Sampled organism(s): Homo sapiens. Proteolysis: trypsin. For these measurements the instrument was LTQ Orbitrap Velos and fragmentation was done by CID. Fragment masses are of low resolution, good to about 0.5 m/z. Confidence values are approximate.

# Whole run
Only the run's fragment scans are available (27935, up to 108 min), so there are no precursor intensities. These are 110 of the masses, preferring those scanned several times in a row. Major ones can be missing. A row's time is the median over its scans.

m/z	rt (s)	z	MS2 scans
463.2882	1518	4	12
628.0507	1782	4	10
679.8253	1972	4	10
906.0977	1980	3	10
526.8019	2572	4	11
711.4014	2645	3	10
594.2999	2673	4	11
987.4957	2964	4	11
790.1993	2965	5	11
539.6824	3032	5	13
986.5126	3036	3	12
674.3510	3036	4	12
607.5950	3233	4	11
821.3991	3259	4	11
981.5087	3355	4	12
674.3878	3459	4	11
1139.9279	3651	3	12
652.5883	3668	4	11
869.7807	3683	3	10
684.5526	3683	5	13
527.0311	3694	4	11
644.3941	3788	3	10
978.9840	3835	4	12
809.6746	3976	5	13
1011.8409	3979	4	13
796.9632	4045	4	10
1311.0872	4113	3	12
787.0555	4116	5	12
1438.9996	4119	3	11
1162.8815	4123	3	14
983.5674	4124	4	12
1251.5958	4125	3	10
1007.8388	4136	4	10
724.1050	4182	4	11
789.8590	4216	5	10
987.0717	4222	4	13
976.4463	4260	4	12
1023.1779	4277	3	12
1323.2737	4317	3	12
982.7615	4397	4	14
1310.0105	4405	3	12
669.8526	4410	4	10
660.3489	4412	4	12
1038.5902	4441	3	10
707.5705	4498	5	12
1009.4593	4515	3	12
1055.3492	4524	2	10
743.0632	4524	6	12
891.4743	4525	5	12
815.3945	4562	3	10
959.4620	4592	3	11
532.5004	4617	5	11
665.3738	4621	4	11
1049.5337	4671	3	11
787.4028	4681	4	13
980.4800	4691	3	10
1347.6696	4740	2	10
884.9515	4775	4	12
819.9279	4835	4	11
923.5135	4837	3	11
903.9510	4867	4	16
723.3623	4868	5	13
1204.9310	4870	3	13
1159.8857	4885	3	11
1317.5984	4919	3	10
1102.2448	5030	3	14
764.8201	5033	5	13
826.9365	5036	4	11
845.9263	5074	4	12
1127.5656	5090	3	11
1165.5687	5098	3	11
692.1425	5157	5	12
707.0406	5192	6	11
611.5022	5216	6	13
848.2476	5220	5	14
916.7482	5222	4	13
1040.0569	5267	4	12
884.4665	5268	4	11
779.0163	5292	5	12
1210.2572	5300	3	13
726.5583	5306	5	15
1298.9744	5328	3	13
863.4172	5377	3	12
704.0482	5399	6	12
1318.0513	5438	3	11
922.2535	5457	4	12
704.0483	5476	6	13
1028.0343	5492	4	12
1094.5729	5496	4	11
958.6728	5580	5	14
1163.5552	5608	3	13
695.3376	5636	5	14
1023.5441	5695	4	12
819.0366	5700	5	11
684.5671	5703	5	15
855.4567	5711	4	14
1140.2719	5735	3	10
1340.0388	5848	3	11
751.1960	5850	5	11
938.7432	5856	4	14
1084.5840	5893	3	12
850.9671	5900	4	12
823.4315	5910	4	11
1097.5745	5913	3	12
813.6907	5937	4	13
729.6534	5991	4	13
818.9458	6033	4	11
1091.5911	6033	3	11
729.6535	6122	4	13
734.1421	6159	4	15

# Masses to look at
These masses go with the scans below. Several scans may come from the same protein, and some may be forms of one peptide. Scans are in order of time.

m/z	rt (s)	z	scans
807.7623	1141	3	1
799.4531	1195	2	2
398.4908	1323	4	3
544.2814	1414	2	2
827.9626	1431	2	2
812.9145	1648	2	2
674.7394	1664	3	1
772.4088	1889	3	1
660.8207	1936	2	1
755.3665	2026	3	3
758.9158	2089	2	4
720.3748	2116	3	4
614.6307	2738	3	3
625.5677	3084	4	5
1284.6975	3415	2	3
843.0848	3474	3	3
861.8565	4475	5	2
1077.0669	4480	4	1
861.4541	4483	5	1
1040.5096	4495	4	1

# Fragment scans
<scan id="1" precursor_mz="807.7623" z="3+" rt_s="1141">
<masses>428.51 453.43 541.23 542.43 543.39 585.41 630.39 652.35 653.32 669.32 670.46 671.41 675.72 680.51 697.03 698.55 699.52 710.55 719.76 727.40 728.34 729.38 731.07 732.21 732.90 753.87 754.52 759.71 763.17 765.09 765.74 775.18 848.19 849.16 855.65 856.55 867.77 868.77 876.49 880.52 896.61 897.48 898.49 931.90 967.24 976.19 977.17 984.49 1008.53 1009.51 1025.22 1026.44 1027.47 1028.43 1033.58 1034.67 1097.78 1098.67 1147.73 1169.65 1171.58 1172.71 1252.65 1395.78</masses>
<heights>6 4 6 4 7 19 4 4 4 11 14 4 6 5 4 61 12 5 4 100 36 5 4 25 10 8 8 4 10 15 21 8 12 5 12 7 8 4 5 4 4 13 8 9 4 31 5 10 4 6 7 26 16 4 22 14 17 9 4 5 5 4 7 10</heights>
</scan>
Peptide: KVKDAQQVEPEGQEKPSPATVR (very high)
Annotated peaks: 543.39: y5 | 585.41: y11²⁺ | 630.39: y6 | 652.35: b6-H2O | 653.32: b6-NH3 | 670.46: b6 | 671.41: b6 iso1 | 698.55: y13²⁺ | 727.40: y7 | 728.34: y7 iso1 | 732.21: y20³⁺ | 753.87: y14-H2O²⁺ | 763.17: y14²⁺ | 765.09: y21³⁺ | 848.19: b15²⁺ | 855.65: y8 | 856.55: y8 iso1 | 876.49: y16²⁺ | 880.52: b8-NH3 | 896.61: b16²⁺ | 897.48: b8 | 898.49: b8 iso1 | 976.19: y18²⁺ | 984.49: y9 | 1008.53: b9-H2O | 1009.51: b9-NH3 | 1026.44: b9 | 1027.47: b9 iso1 | 1033.58: y19²⁺ | 1097.78: y20²⁺ | 1169.65: y11 | 1252.65: b11 | 1395.78: y13

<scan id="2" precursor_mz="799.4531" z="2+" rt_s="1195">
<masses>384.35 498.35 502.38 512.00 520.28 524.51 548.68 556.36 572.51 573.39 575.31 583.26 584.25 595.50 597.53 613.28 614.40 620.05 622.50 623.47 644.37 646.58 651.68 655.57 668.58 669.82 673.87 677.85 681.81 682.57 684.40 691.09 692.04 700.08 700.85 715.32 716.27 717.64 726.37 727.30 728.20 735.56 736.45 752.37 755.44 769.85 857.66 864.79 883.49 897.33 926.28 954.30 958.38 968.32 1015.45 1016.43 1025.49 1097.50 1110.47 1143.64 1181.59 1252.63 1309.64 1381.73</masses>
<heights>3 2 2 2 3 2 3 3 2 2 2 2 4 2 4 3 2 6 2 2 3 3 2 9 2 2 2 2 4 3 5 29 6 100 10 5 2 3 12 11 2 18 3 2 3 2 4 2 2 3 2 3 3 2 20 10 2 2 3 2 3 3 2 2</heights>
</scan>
Peptide: KAPGTKGTAAAAAAAAAAK (very high)
Annotated peaks: 502.38: y6 | 556.36: y7-NH3 | 583.26: b6 | 644.37: y8 | 655.57: b16²⁺ | 691.09: b17²⁺ or y17-H2O²⁺ | 700.08: y17²⁺ | 715.32: y9 | 716.27: y9 iso1 | 726.37: b18²⁺ or y18-H2O²⁺ | 735.56: y18²⁺ | 883.49: b10 | 958.38: y12 | 1015.45: y13 | 1016.43: y13 iso1 | 1025.49: b12 | 1143.64: y14 | 1309.64: b16

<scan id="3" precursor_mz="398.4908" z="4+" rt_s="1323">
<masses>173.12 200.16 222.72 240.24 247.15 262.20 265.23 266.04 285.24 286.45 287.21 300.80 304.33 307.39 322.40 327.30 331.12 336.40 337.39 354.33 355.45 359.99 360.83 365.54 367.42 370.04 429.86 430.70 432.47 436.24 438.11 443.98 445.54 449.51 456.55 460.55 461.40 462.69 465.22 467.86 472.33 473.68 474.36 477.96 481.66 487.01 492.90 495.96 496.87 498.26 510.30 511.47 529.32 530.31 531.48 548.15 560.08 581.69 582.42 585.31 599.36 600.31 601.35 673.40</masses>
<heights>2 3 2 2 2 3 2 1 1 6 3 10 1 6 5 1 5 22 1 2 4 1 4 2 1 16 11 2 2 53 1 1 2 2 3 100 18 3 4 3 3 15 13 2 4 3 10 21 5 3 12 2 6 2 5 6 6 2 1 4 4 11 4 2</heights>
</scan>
Peptide: SSRIKPPGPTAVPKR (low); alternatively DGLIIRKPVTVHSR (very low)
Annotated peaks under the best match: 331.12: b3 | 336.40: y6²⁺ | 460.55: b9²⁺ | 510.30: y10²⁺

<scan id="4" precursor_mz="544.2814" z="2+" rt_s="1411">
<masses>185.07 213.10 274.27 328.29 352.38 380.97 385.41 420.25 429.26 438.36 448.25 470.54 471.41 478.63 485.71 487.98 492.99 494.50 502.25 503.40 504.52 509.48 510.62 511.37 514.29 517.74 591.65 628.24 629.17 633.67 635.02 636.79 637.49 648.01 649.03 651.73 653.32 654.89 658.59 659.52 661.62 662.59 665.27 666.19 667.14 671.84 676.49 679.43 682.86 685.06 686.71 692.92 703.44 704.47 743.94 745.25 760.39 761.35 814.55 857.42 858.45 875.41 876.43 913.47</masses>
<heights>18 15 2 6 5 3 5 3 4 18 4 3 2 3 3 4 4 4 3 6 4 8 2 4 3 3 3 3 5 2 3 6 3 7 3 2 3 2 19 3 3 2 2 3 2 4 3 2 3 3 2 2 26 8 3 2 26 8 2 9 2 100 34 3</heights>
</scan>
Peptide: LVDGPCTQVR (high)
Annotated peaks: 185.07: a2 | 213.10: b2 | 274.27: y2 | 328.29: b3 | 438.36: y8²⁺ | 503.40: y4 | 703.44: y6 | 704.47: y6 iso1 | 760.39: y7 | 761.35: y7 iso1 | 814.55: b8 | 857.42: y8-H2O | 875.41: y8 | 876.43: y8 iso1 | 913.47: b9

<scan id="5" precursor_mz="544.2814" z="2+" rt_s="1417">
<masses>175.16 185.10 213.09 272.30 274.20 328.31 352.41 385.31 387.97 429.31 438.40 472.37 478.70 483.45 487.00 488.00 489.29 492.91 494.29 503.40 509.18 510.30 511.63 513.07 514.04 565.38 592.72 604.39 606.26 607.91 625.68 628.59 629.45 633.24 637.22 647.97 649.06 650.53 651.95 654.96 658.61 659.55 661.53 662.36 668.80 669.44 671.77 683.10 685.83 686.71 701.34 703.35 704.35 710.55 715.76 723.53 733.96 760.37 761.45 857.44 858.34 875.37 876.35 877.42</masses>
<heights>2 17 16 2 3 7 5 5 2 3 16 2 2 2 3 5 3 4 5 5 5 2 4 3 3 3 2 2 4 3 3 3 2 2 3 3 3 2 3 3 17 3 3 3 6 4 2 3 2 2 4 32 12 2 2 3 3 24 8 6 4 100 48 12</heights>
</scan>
Same precursor as scan 4 and at about the same time. The peaks in common include scan 4's b2, b3, y2, y4, y6, y7, y8 and y8²⁺.
Peptide: LVDGPCTQVR (high)
Annotated peaks: 175.16: y1 | 185.10: a2 | 213.09: b2 | 274.20: y2 | 328.31: b3 | 438.40: y8²⁺ | 503.40: y4 | 606.26: y5 | 703.35: y6 | 704.35: y6 iso1 | 760.37: y7 | 761.45: y7 iso1 | 857.44: y8-H2O | 875.37: y8 | 876.35: y8 iso1

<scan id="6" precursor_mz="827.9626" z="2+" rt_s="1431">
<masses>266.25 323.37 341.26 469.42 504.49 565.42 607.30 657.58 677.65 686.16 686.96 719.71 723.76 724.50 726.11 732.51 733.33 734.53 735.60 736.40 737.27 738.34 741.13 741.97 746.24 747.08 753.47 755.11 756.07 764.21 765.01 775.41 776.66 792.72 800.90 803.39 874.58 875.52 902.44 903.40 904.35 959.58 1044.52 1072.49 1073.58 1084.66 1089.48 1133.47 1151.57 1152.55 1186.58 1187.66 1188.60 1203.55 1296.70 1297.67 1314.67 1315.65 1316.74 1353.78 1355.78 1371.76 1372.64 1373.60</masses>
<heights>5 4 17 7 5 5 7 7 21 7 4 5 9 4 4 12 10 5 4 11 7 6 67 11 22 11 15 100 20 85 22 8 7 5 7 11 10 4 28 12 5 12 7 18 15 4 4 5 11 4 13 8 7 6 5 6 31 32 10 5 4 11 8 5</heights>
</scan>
Peptide: ALRYPMAVGLNKGHK (very high)
Annotated peaks: 341.26: y3 or b3 | 732.51: b6 | 736.40: y7-NH3 or y13²⁺ | 753.47: y7 | 755.11: b14²⁺ | 775.41: a7 | 803.39: b7 | 902.44: b8 | 903.40: b8 iso1 | 959.58: b9 | 1072.49: b10 | 1073.58: b10 iso1 | 1151.57: y11 | 1152.55: y11 iso1 | 1186.58: b11 | 1187.66: b11 iso1 | 1314.67: y12 | 1315.65: y12 iso1 | 1353.78: b13-H2O | 1371.76: b13 | 1372.64: b13 iso1

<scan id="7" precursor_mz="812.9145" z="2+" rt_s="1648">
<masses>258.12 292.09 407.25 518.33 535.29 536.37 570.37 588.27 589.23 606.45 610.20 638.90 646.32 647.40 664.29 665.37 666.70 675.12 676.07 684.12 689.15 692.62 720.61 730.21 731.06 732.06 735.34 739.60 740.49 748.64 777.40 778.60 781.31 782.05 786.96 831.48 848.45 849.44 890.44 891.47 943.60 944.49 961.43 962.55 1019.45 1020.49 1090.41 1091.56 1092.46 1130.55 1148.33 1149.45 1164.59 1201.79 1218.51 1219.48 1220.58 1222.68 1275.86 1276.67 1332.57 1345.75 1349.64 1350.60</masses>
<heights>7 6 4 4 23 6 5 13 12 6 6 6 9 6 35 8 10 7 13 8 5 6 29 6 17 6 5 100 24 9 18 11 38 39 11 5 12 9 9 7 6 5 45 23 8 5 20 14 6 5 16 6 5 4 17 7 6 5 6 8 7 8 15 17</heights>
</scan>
Peptide: GKYKEELIEKMQE (very high)
Annotated peaks: 258.12: y2-H2O | 407.25: y3 | 535.29: y4 | 536.37: y4 iso1 | 588.27: b5-H2O | 606.45: b5 | 638.90: y10²⁺ | 646.32: y5-H2O | 664.29: y5 | 665.37: y5 iso1 | 720.61: y11²⁺ | 735.34: b6 | 739.60: b12²⁺ | 777.40: y6 | 831.48: b7-NH3 | 848.45: b7 | 890.44: y7 | 891.47: y7 iso1 | 943.60: b8-H2O | 961.43: b8 | 962.55: b8 iso1 | 1019.45: y8 | 1020.49: y8 iso1 | 1090.41: b9 | 1091.56: b9 iso1 | 1130.55: y9-H2O | 1148.33: y9 | 1149.45: y9 iso1 | 1218.51: b10 | 1219.48: b10 iso1 | 1276.67: y10 | 1332.57: b11-NH3 | 1349.64: b11

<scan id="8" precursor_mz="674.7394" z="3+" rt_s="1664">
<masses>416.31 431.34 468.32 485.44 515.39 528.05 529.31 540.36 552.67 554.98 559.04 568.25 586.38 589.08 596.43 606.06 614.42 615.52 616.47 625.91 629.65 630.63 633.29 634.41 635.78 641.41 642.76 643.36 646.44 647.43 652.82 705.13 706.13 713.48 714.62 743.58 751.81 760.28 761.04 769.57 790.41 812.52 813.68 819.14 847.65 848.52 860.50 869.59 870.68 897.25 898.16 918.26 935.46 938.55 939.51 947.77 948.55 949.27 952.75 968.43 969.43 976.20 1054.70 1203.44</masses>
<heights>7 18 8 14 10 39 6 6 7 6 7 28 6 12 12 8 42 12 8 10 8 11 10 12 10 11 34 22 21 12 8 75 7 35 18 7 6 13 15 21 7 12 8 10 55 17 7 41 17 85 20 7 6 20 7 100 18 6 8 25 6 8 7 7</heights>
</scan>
Peptide: KTVGVEPAADGKGVVVVIKR (very high)
Annotated peaks: 416.31: y3 | 468.32: b5-NH3 | 515.39: y4 | 528.05: y10²⁺ | 586.38: a6 | 596.43: y5-H2O | 606.06: b13²⁺ | 614.42: y5 | 615.52: y5 iso1 | 646.44: b14-H2O²⁺ | 705.13: y14²⁺ or b15²⁺ | 713.48: y6 | 714.62: y6 iso1 | 769.57: y15²⁺ | 812.52: y7 | 819.14: y16²⁺ | 847.65: y17²⁺ | 860.50: b18²⁺ | 869.59: y8 | 870.68: y8 iso1 | 897.25: y18²⁺ | 938.55: y19-H2O²⁺ | 947.77: y19²⁺ | 968.43: b10 | 969.43: b10 iso1 | 1054.70: y10

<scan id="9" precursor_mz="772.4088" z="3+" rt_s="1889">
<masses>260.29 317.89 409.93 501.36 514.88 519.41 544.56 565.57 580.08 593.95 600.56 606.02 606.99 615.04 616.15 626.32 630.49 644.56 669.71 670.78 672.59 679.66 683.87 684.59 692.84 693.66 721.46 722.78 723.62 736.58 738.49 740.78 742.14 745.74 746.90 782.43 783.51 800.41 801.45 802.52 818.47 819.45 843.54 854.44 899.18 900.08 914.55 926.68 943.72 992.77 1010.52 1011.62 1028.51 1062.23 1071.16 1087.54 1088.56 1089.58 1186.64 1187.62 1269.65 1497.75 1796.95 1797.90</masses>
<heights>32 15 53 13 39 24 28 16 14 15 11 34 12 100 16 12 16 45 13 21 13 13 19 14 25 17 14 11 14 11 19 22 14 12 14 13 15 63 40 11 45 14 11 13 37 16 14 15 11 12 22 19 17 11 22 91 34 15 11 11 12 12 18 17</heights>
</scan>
Peptide: SGMKIGRIEDVTPIPSDSTRR (very high)
Annotated peaks: 260.29: y4²⁺ | 317.89: y5²⁺ | 409.93: y7²⁺ | 501.36: y4-H2O | 514.88: y9²⁺ | 519.41: y4 | 544.56: b10²⁺ | 565.57: y10²⁺ | 593.95: b11²⁺ | 600.56: y16³⁺ | 606.02: y11-H2O²⁺ | 615.04: y11²⁺ | 644.56: b12²⁺ | 672.59: y12²⁺ | 683.87: b13-H2O²⁺ | 692.84: b13²⁺ | 721.46: y6 | 800.41: y7-H2O | 801.45: y7-H2O iso1 | 818.47: y7 | 819.45: y7 iso1 | 843.54: b8 | 899.18: b17²⁺ | 914.55: y8-NH3 | 1010.52: y9-H2O | 1028.51: y9 | 1062.23: b20-H2O²⁺ | 1071.16: b20²⁺ | 1087.54: b10 | 1088.56: b10 iso1 | 1186.64: b11 | 1269.65: b12-H2O | 1497.75: b14 | 1796.95: b17 | 1797.90: b17 iso1

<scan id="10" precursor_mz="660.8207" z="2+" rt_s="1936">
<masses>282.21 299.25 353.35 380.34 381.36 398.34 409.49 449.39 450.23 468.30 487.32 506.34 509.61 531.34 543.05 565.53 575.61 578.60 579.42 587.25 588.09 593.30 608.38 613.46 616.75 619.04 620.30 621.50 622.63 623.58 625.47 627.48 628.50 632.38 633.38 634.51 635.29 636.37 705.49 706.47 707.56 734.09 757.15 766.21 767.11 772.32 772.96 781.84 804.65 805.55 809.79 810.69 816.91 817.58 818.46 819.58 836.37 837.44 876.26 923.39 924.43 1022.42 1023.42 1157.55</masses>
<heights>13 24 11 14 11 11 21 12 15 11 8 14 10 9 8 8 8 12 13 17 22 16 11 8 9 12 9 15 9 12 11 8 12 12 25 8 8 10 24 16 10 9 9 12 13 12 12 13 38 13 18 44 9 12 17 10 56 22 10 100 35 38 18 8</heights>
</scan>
Peptide: QGIVSWGSGCAQK (high)
Annotated peaks: 282.21: b3-NH3 | 299.25: b3 | 380.34: b4-H2O | 398.34: b4 | 468.30: b5-NH3 | 506.34: y5 | 593.30: y6 | 836.37: y8 | 837.44: y8 iso1 | 923.39: y9 | 924.43: y9 iso1 | 1022.42: y10 | 1023.42: y10 iso1 | 1157.55: b12-NH3

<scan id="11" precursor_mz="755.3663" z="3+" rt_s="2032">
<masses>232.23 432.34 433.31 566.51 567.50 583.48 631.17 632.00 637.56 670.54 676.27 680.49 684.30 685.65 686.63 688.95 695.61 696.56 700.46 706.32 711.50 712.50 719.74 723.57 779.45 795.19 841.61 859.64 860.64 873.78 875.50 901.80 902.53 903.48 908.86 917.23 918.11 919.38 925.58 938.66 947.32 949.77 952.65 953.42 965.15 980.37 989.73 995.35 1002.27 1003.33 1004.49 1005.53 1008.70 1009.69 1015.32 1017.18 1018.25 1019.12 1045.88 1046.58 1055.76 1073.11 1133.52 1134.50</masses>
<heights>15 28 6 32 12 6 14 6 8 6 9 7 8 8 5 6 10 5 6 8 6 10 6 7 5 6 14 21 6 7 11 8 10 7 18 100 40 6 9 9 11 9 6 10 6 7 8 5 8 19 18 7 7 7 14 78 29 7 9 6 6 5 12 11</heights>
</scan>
Peptide: NLQARYEEEVLSREDAEGR (very high)
Annotated peaks: 232.23: y2 | 432.34: y4 | 433.31: y4 iso1 | 566.51: y10²⁺ | 583.48: b5 | 631.17: y11²⁺ or y16-H2O³⁺ | 676.27: y6 | 695.61: y12²⁺ | 795.19: b13²⁺ | 841.61: y14²⁺ | 859.64: b14²⁺ | 875.50: b7 | 917.23: b15²⁺ | 952.65: b16²⁺ | 1017.18: b17²⁺ | 1045.88: b18²⁺ | 1133.52: b9

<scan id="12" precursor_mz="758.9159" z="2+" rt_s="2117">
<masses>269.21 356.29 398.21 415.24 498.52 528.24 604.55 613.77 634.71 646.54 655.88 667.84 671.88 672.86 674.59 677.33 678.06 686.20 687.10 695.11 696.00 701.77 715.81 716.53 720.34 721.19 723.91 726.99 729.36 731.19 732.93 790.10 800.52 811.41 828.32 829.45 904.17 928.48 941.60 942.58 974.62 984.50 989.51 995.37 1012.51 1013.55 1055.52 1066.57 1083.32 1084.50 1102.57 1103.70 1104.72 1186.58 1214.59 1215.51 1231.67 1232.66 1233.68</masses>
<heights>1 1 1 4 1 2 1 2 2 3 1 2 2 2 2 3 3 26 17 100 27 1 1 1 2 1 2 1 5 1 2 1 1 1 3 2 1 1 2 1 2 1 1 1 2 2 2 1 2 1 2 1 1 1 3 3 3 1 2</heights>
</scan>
Peptide: REELSNVLAAMRK (very high)
Annotated peaks: 415.24: b3 | 528.24: b4 | 686.20: b12²⁺ | 729.36: b6 | 828.32: b7 | 1102.57: y10 | 1103.70: y10 iso1 | 1231.67: y11 | 1232.66: y11 iso1

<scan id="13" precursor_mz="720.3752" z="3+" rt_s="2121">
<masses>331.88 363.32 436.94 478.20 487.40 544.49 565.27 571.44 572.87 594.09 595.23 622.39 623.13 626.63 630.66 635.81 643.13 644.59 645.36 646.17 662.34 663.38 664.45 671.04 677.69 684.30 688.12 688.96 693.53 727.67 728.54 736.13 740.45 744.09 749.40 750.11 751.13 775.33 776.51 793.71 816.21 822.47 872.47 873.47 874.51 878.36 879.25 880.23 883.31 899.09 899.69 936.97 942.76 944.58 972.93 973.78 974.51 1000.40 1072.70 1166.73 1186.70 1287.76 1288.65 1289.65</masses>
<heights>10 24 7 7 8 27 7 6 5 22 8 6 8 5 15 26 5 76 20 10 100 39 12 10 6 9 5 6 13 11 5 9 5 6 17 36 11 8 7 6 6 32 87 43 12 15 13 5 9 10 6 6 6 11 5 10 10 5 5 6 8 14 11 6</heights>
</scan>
Relative to scan 9, this peptide measures about 156.10 Da lighter. Recurring here: scan 9's b10²⁺, b11, b11²⁺, b12²⁺ and b17²⁺. Shifted by that mass, divided by the ion's charge: that scan's y4 to 363.32 (y3 here), y6 to 565.27 (y5 here), y7 to 662.34 (y6 here), y7²⁺ to 331.88 (y6²⁺ here), y9 to 872.47 (y8 here).
Peptide: SGMKIGRIEDVTPIPSDSTR (very high)
Annotated peaks: 331.88: y6²⁺ | 363.32: y3 | 436.94: y8²⁺ | 478.20: y4 | 544.49: b10²⁺ | 565.27: y5 | 594.09: b11²⁺ | 644.59: b12²⁺ | 662.34: y6 | 663.38: y6 iso1 | 684.30: b13-H2O²⁺ or b13-NH3²⁺ | 749.40: b14²⁺ | 775.33: y7 | 793.71: y14²⁺ | 872.47: y8 | 873.47: y8 iso1 | 878.36: y16²⁺ | 899.09: b17²⁺ | 944.58: a9 | 973.78: y9 | 1072.70: y10 | 1186.70: b11 | 1287.76: b12 | 1288.65: b12 iso1

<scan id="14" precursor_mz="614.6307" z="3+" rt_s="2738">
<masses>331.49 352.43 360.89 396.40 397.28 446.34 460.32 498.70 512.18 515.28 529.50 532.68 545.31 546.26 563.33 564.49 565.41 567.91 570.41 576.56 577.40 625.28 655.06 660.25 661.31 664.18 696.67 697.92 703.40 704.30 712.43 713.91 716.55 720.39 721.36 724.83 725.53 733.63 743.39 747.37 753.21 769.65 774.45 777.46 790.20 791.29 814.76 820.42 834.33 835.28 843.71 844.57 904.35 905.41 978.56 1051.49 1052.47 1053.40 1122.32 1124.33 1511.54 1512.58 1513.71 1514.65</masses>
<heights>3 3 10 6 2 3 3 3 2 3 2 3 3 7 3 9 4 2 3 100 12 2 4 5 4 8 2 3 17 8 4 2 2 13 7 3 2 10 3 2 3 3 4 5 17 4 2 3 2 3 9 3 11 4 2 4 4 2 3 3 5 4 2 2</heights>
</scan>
Peptide: DMIREVCGFAPYERR (high)
Annotated peaks: 360.89: y5²⁺ or y9-H2O³⁺ | 460.32: y3 | 576.56: y14³⁺ | 703.40: y5-NH3 | 704.30: y5-NH3 iso1 | 720.39: y5 | 721.36: y5 iso1 | 733.63: y12-NH3²⁺ | 790.20: y13-NH3²⁺ | 834.33: b14²⁺ | 904.35: b8 | 905.41: b8 iso1 | 1051.49: b9 | 1122.32: b10 | 1511.54: b13 | 1512.58: b13 iso1

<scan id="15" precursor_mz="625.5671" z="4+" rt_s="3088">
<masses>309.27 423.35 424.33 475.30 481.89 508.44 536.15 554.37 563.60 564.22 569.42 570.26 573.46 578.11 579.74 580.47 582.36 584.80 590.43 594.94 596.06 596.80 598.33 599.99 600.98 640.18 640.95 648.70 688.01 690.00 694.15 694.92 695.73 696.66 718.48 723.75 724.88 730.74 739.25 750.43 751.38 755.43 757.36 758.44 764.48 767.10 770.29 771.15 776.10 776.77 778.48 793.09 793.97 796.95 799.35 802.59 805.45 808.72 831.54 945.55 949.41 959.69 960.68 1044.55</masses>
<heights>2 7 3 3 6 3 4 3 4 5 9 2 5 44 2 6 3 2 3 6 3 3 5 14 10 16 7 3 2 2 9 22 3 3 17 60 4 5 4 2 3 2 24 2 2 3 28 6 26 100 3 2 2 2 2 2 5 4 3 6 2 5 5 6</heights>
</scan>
Peptide: SSGTSYPDVLKCLKAPILSDSSCK (high)
Annotated peaks: 569.42: y16³⁺ | 694.15: y19³⁺ | 739.25: y7 | 776.10: b15²⁺ | 949.41: y9

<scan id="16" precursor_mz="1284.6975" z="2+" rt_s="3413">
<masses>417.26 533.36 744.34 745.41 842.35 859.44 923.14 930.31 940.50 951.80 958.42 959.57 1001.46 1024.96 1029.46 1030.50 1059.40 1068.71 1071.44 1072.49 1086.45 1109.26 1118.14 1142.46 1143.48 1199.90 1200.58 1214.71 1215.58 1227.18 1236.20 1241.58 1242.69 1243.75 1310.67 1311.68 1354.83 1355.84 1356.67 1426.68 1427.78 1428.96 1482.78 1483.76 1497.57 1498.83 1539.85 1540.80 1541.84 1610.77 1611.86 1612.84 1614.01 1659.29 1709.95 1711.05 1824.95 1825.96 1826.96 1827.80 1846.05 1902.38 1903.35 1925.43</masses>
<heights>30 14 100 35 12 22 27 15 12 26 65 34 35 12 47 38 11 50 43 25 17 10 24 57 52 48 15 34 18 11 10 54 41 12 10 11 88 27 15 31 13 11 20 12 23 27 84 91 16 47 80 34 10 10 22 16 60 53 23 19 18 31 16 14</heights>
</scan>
Peptide: VAYVSFGPHAGKLVAIVDVIDQNR (very high)
Annotated peaks: 417.26: y3 | 744.34: y6 | 745.41: y6 iso1 | 842.35: y7-NH3 | 859.44: y7 | 923.14: y17²⁺ | 930.31: a9 | 940.50: b9-H2O or y8-H2O | 951.80: y18²⁺ | 958.42: y8 or b9 | 1001.46: a10 | 1024.96: y19²⁺ | 1029.46: b10 | 1030.50: b10 iso1 | 1068.71: y20²⁺ | 1071.44: y9 | 1072.49: y9 iso1 | 1086.45: b11 | 1109.26: y21-H2O²⁺ | 1118.14: y21²⁺ | 1142.46: y10 | 1143.48: y10 iso1 | 1199.90: y22²⁺ | 1214.71: b12 | 1215.58: b12 iso1 | 1241.58: y11 | 1242.69: y11 iso1 | 1310.67: b13-NH3 | 1354.83: y12 | 1355.84: y12 iso1 | 1426.68: b14 | 1427.78: b14 iso1 | 1482.78: y13 | 1483.76: y13 iso1 | 1497.57: b15 | 1539.85: y14 | 1540.80: y14 iso1 | 1610.77: y15 | 1709.95: b17 | 1711.05: b17 iso1 | 1824.95: b18 | 1825.96: b18 iso1

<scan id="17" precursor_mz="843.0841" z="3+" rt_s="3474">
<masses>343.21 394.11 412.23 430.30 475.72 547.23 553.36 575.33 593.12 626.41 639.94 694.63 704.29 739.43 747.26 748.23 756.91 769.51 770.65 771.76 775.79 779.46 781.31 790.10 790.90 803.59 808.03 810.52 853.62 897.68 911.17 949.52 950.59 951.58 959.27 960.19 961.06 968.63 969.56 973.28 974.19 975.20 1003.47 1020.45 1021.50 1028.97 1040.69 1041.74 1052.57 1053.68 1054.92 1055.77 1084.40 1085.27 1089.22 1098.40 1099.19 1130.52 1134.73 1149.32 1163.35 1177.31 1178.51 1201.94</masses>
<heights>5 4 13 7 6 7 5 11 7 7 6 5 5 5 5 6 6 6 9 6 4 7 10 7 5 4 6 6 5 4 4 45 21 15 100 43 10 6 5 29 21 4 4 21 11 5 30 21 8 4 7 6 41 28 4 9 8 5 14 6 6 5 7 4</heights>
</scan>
Peptide: [+27.9949]-SSGTSYPDVLKCLKAPILSDSSCK (very low)
Annotated peaks: 343.21: b4-H2O | 412.23: b8²⁺ | 626.41: y6 | 739.43: y7 | 781.31: b15-H2O²⁺ or b15-NH3²⁺ | 790.10: b15²⁺ | 803.59: y15²⁺ | 949.52: y9 | 950.59: y9 iso1 | 959.27: y18²⁺ | 1003.47: y10-NH3 | 1020.45: y10 | 1021.50: y10 iso1 | 1040.69: y19²⁺ | 1052.57: b20²⁺ | 1084.40: y20²⁺ | 1134.73: y21²⁺

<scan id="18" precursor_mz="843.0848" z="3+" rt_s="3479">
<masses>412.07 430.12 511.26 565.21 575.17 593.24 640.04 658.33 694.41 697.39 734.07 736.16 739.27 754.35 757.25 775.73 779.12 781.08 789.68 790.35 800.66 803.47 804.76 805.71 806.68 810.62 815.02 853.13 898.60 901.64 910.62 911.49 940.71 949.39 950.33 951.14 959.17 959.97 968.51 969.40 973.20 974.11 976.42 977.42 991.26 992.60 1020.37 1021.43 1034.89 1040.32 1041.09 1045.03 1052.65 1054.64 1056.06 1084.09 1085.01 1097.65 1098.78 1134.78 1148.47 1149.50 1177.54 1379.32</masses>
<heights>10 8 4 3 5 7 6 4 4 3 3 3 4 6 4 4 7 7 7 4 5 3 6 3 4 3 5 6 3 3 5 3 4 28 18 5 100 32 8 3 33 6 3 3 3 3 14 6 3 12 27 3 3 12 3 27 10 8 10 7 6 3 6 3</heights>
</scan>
Peptide: [+27.9949]-SSGTSYPDVLKCLKAPILSDSSCK (very low)
Annotated peaks: 412.07: b8²⁺ | 430.12: b5-H2O | 593.24: b6-H2O | 739.27: y7 | 803.47: y15²⁺ | 853.13: y16²⁺ | 910.62: y17²⁺ | 949.39: y9 | 950.33: y9 iso1 | 959.17: y18²⁺ | 1020.37: y10 | 1021.43: y10 iso1 | 1040.32: y19²⁺ | 1052.65: b20²⁺ | 1084.09: y20²⁺ | 1134.78: y21²⁺ | 1148.47: y11 | 1149.50: y11 iso1

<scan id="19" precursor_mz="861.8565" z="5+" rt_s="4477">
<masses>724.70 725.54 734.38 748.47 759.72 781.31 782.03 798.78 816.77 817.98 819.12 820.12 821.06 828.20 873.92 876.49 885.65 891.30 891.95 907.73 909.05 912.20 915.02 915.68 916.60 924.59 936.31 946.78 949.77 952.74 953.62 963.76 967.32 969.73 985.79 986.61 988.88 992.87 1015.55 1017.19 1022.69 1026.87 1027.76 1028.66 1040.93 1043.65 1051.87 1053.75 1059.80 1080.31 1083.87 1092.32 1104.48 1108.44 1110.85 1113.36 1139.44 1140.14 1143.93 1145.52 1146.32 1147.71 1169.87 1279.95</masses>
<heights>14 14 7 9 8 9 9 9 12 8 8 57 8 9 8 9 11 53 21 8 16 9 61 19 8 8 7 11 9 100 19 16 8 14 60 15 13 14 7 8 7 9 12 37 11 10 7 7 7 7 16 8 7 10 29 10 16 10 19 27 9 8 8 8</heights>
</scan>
Peptide: TGDYPSLSATDIQVLALTYQLEAEFVGVSHLKQEPQKVK selected as M+2 (high)
Annotated peaks: 734.38: b7 | 820.12: y21³⁺ | 891.30: y23³⁺ | 915.02: y24³⁺ | 952.74: y25³⁺ | 985.79: y26³⁺ | 1028.66: y27³⁺ | 1083.87: y19²⁺ | 1104.48: y29³⁺ | 1108.44: b11 | 1147.71: y20²⁺ | 1279.95: y22²⁺

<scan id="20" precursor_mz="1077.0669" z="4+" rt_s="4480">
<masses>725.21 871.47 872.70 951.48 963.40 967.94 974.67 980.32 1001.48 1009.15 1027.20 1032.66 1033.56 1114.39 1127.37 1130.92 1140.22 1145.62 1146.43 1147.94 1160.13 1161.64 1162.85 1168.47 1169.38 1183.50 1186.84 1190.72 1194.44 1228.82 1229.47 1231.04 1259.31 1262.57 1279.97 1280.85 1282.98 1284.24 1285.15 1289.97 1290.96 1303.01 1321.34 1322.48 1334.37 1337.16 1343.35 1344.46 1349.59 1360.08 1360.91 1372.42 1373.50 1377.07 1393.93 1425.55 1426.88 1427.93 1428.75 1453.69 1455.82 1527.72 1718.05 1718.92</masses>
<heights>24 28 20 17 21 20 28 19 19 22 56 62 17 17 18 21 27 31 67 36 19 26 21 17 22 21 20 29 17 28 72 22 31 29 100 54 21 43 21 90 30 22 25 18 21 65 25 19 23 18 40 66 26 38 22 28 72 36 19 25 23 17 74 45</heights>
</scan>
Peptide: TGDYPSLSATDIQVLALTYQ(+0.98)LEAEFVGVSHLKQEPQKVK selected as M+1 (very low); alternatively TGDYPSLSATDIQVLALTYQLEAEFVGVSHLKQ(+0.98)EPQKVK selected as M+1 (very low); alternatively TGDYPSLSATDIQVLALTYQLEAEFVGVSHLKQEPQ(+0.98)KVK selected as M+1 (very low); alternatively TGDYPSLSATDIQVLALTYQLEAEFVGVSHLKQEPQKVK selected as M+2 (very low)
Annotated peaks under the best match: 1027.20: y18²⁺ | 1147.94: y20²⁺ | 1228.82: y33³⁺ | 1229.47: y21²⁺ | 1279.97: y22²⁺ | 1337.16: y23²⁺ | 1349.59: b13 | 1372.42: y24²⁺

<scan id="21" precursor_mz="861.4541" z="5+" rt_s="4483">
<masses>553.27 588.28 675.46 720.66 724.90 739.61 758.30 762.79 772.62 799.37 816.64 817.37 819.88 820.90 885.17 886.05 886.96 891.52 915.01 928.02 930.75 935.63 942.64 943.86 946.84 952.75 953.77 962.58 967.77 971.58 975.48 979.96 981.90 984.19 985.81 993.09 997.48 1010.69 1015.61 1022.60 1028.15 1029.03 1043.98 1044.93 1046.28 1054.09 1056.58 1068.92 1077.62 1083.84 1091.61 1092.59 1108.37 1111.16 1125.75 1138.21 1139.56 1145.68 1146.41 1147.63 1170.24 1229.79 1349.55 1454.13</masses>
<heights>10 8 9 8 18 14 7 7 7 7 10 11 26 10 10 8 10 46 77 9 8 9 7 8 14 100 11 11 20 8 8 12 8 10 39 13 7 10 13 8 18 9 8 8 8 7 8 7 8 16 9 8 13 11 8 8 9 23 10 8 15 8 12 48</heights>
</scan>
Peptide: TGDYPSLSATDIQVLALTYQLEAEFVGVSHLKQEPQKVK (high)
Annotated peaks: 739.61: y13²⁺ | 819.88: y21³⁺ | 891.52: y23³⁺ | 915.01: y24³⁺ | 952.75: y25³⁺ | 962.58: y17²⁺ | 985.81: y26³⁺ | 1083.84: y19²⁺ | 1108.37: b11 | 1349.55: b13

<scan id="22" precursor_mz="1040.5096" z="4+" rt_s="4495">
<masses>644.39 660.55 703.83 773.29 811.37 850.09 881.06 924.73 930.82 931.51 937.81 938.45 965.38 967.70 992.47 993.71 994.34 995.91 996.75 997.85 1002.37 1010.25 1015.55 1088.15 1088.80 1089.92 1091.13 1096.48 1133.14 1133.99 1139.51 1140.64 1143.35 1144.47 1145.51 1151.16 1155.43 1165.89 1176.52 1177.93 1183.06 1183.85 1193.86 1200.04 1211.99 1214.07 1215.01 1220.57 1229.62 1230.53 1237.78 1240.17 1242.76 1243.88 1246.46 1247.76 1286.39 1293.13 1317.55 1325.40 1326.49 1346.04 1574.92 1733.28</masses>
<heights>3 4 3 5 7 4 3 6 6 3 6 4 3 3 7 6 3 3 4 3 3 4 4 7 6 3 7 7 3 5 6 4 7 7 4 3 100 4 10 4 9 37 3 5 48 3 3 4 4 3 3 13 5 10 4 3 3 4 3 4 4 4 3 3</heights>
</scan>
Peptide: GMNEALEKQLQELEDKQNADISAMQDTINKLENELR (high)
Annotated peaks: 773.29: y6 | 1015.55: y8 | 1088.15: y19²⁺ | 1229.62: y10 | 1230.53: y10 iso1 | 1242.76: b11

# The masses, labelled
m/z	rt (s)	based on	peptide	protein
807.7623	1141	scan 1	KVKDAQQVEPEGQEKPSPATVR	PRRC2C
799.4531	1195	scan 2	KAPGTKGTAAAAAAAAAAK	RPL14
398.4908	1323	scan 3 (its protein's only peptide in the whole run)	SSRIKPPGPTAVPKR (only a guess)	SCML2, if the peptide is right (rests on one peptide)
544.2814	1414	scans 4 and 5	LVDGPCTQVR	RPL14
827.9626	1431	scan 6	ALRYPMAVGLNKGHK	RPL36
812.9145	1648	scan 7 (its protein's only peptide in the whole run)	GKYKEELIEKMQE	RPL26L1 (rests on one peptide)
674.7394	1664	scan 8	KTVGVEPAADGKGVVVVIKR	RPL28
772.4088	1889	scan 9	SGMKIGRIEDVTPIPSDSTRR	RPS14
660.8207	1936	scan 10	QGIVSWGSGCAQK	PRSS1 of Bos taurus, a contaminant
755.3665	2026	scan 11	NLQARYEEEVLSREDAEGR	NEFL
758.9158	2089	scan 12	REELSNVLAAMRK	RPL36
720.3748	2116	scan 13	SGMKIGRIEDVTPIPSDSTR	RPS14
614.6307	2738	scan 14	DMIREVCGFAPYERR	RPL36
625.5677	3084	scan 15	SSGTSYPDVLKCLKAPILSDSSCK	PRSS1 of Bos taurus, a contaminant
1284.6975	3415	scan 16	VAYVSFGPHAGKLVAIVDVIDQNR	RPL14
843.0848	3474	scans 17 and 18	[+27.9949]-SSGTSYPDVLKCLKAPILSDSSCK (only a guess)	PRSS1 of Bos taurus, a contaminant, if the peptide is right
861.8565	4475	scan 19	TGDYPSLSATDIQVLALTYQLEAEFVGVSHLKQEPQKVK selected as M+2	NOB1
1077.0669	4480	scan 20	TGDYPSLSATDIQVLALTYQ(+0.98)LEAEFVGVSHLKQEPQKVK selected as M+1 (uncertain)	NOB1
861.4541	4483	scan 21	TGDYPSLSATDIQVLALTYQLEAEFVGVSHLKQEPQKVK	NOB1
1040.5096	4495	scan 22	GMNEALEKQLQELEDKQNADISAMQDTINKLENELR	NEFL

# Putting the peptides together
- Scans 2, 4, 5 and 16: 3 peptides of Large ribosomal subunit protein eL14 (RPL14, P50914). These scans cover residues 12-35, 37-46 and 142-160 of its 215 residues.
- Scans 6, 12 and 14: 3 peptides of Large ribosomal subunit protein eL36 (RPL36, Q9Y3U8). These scans cover residues 2-16, 42-56 and 87-99 of its 105 residues.
- Scans 9 and 13: 2 peptides of Small ribosomal subunit protein uS11 (RPS14, P62263). These scans cover residues 122-142 of its 151 residues.
- Scans 10 and 15: 2 peptides of Serine protease 1 (PRSS1, P00760, Bos taurus), a common contaminant. These scans cover residues 149-172 and 211-223 of its 246 residues. Scans 17 and 18 may belong here too.
- Scans 11 and 22: 2 peptides of Neurofilament light polypeptide (NEFL, P07196). These scans cover residues 173-191 and 324-359 of its 543 residues.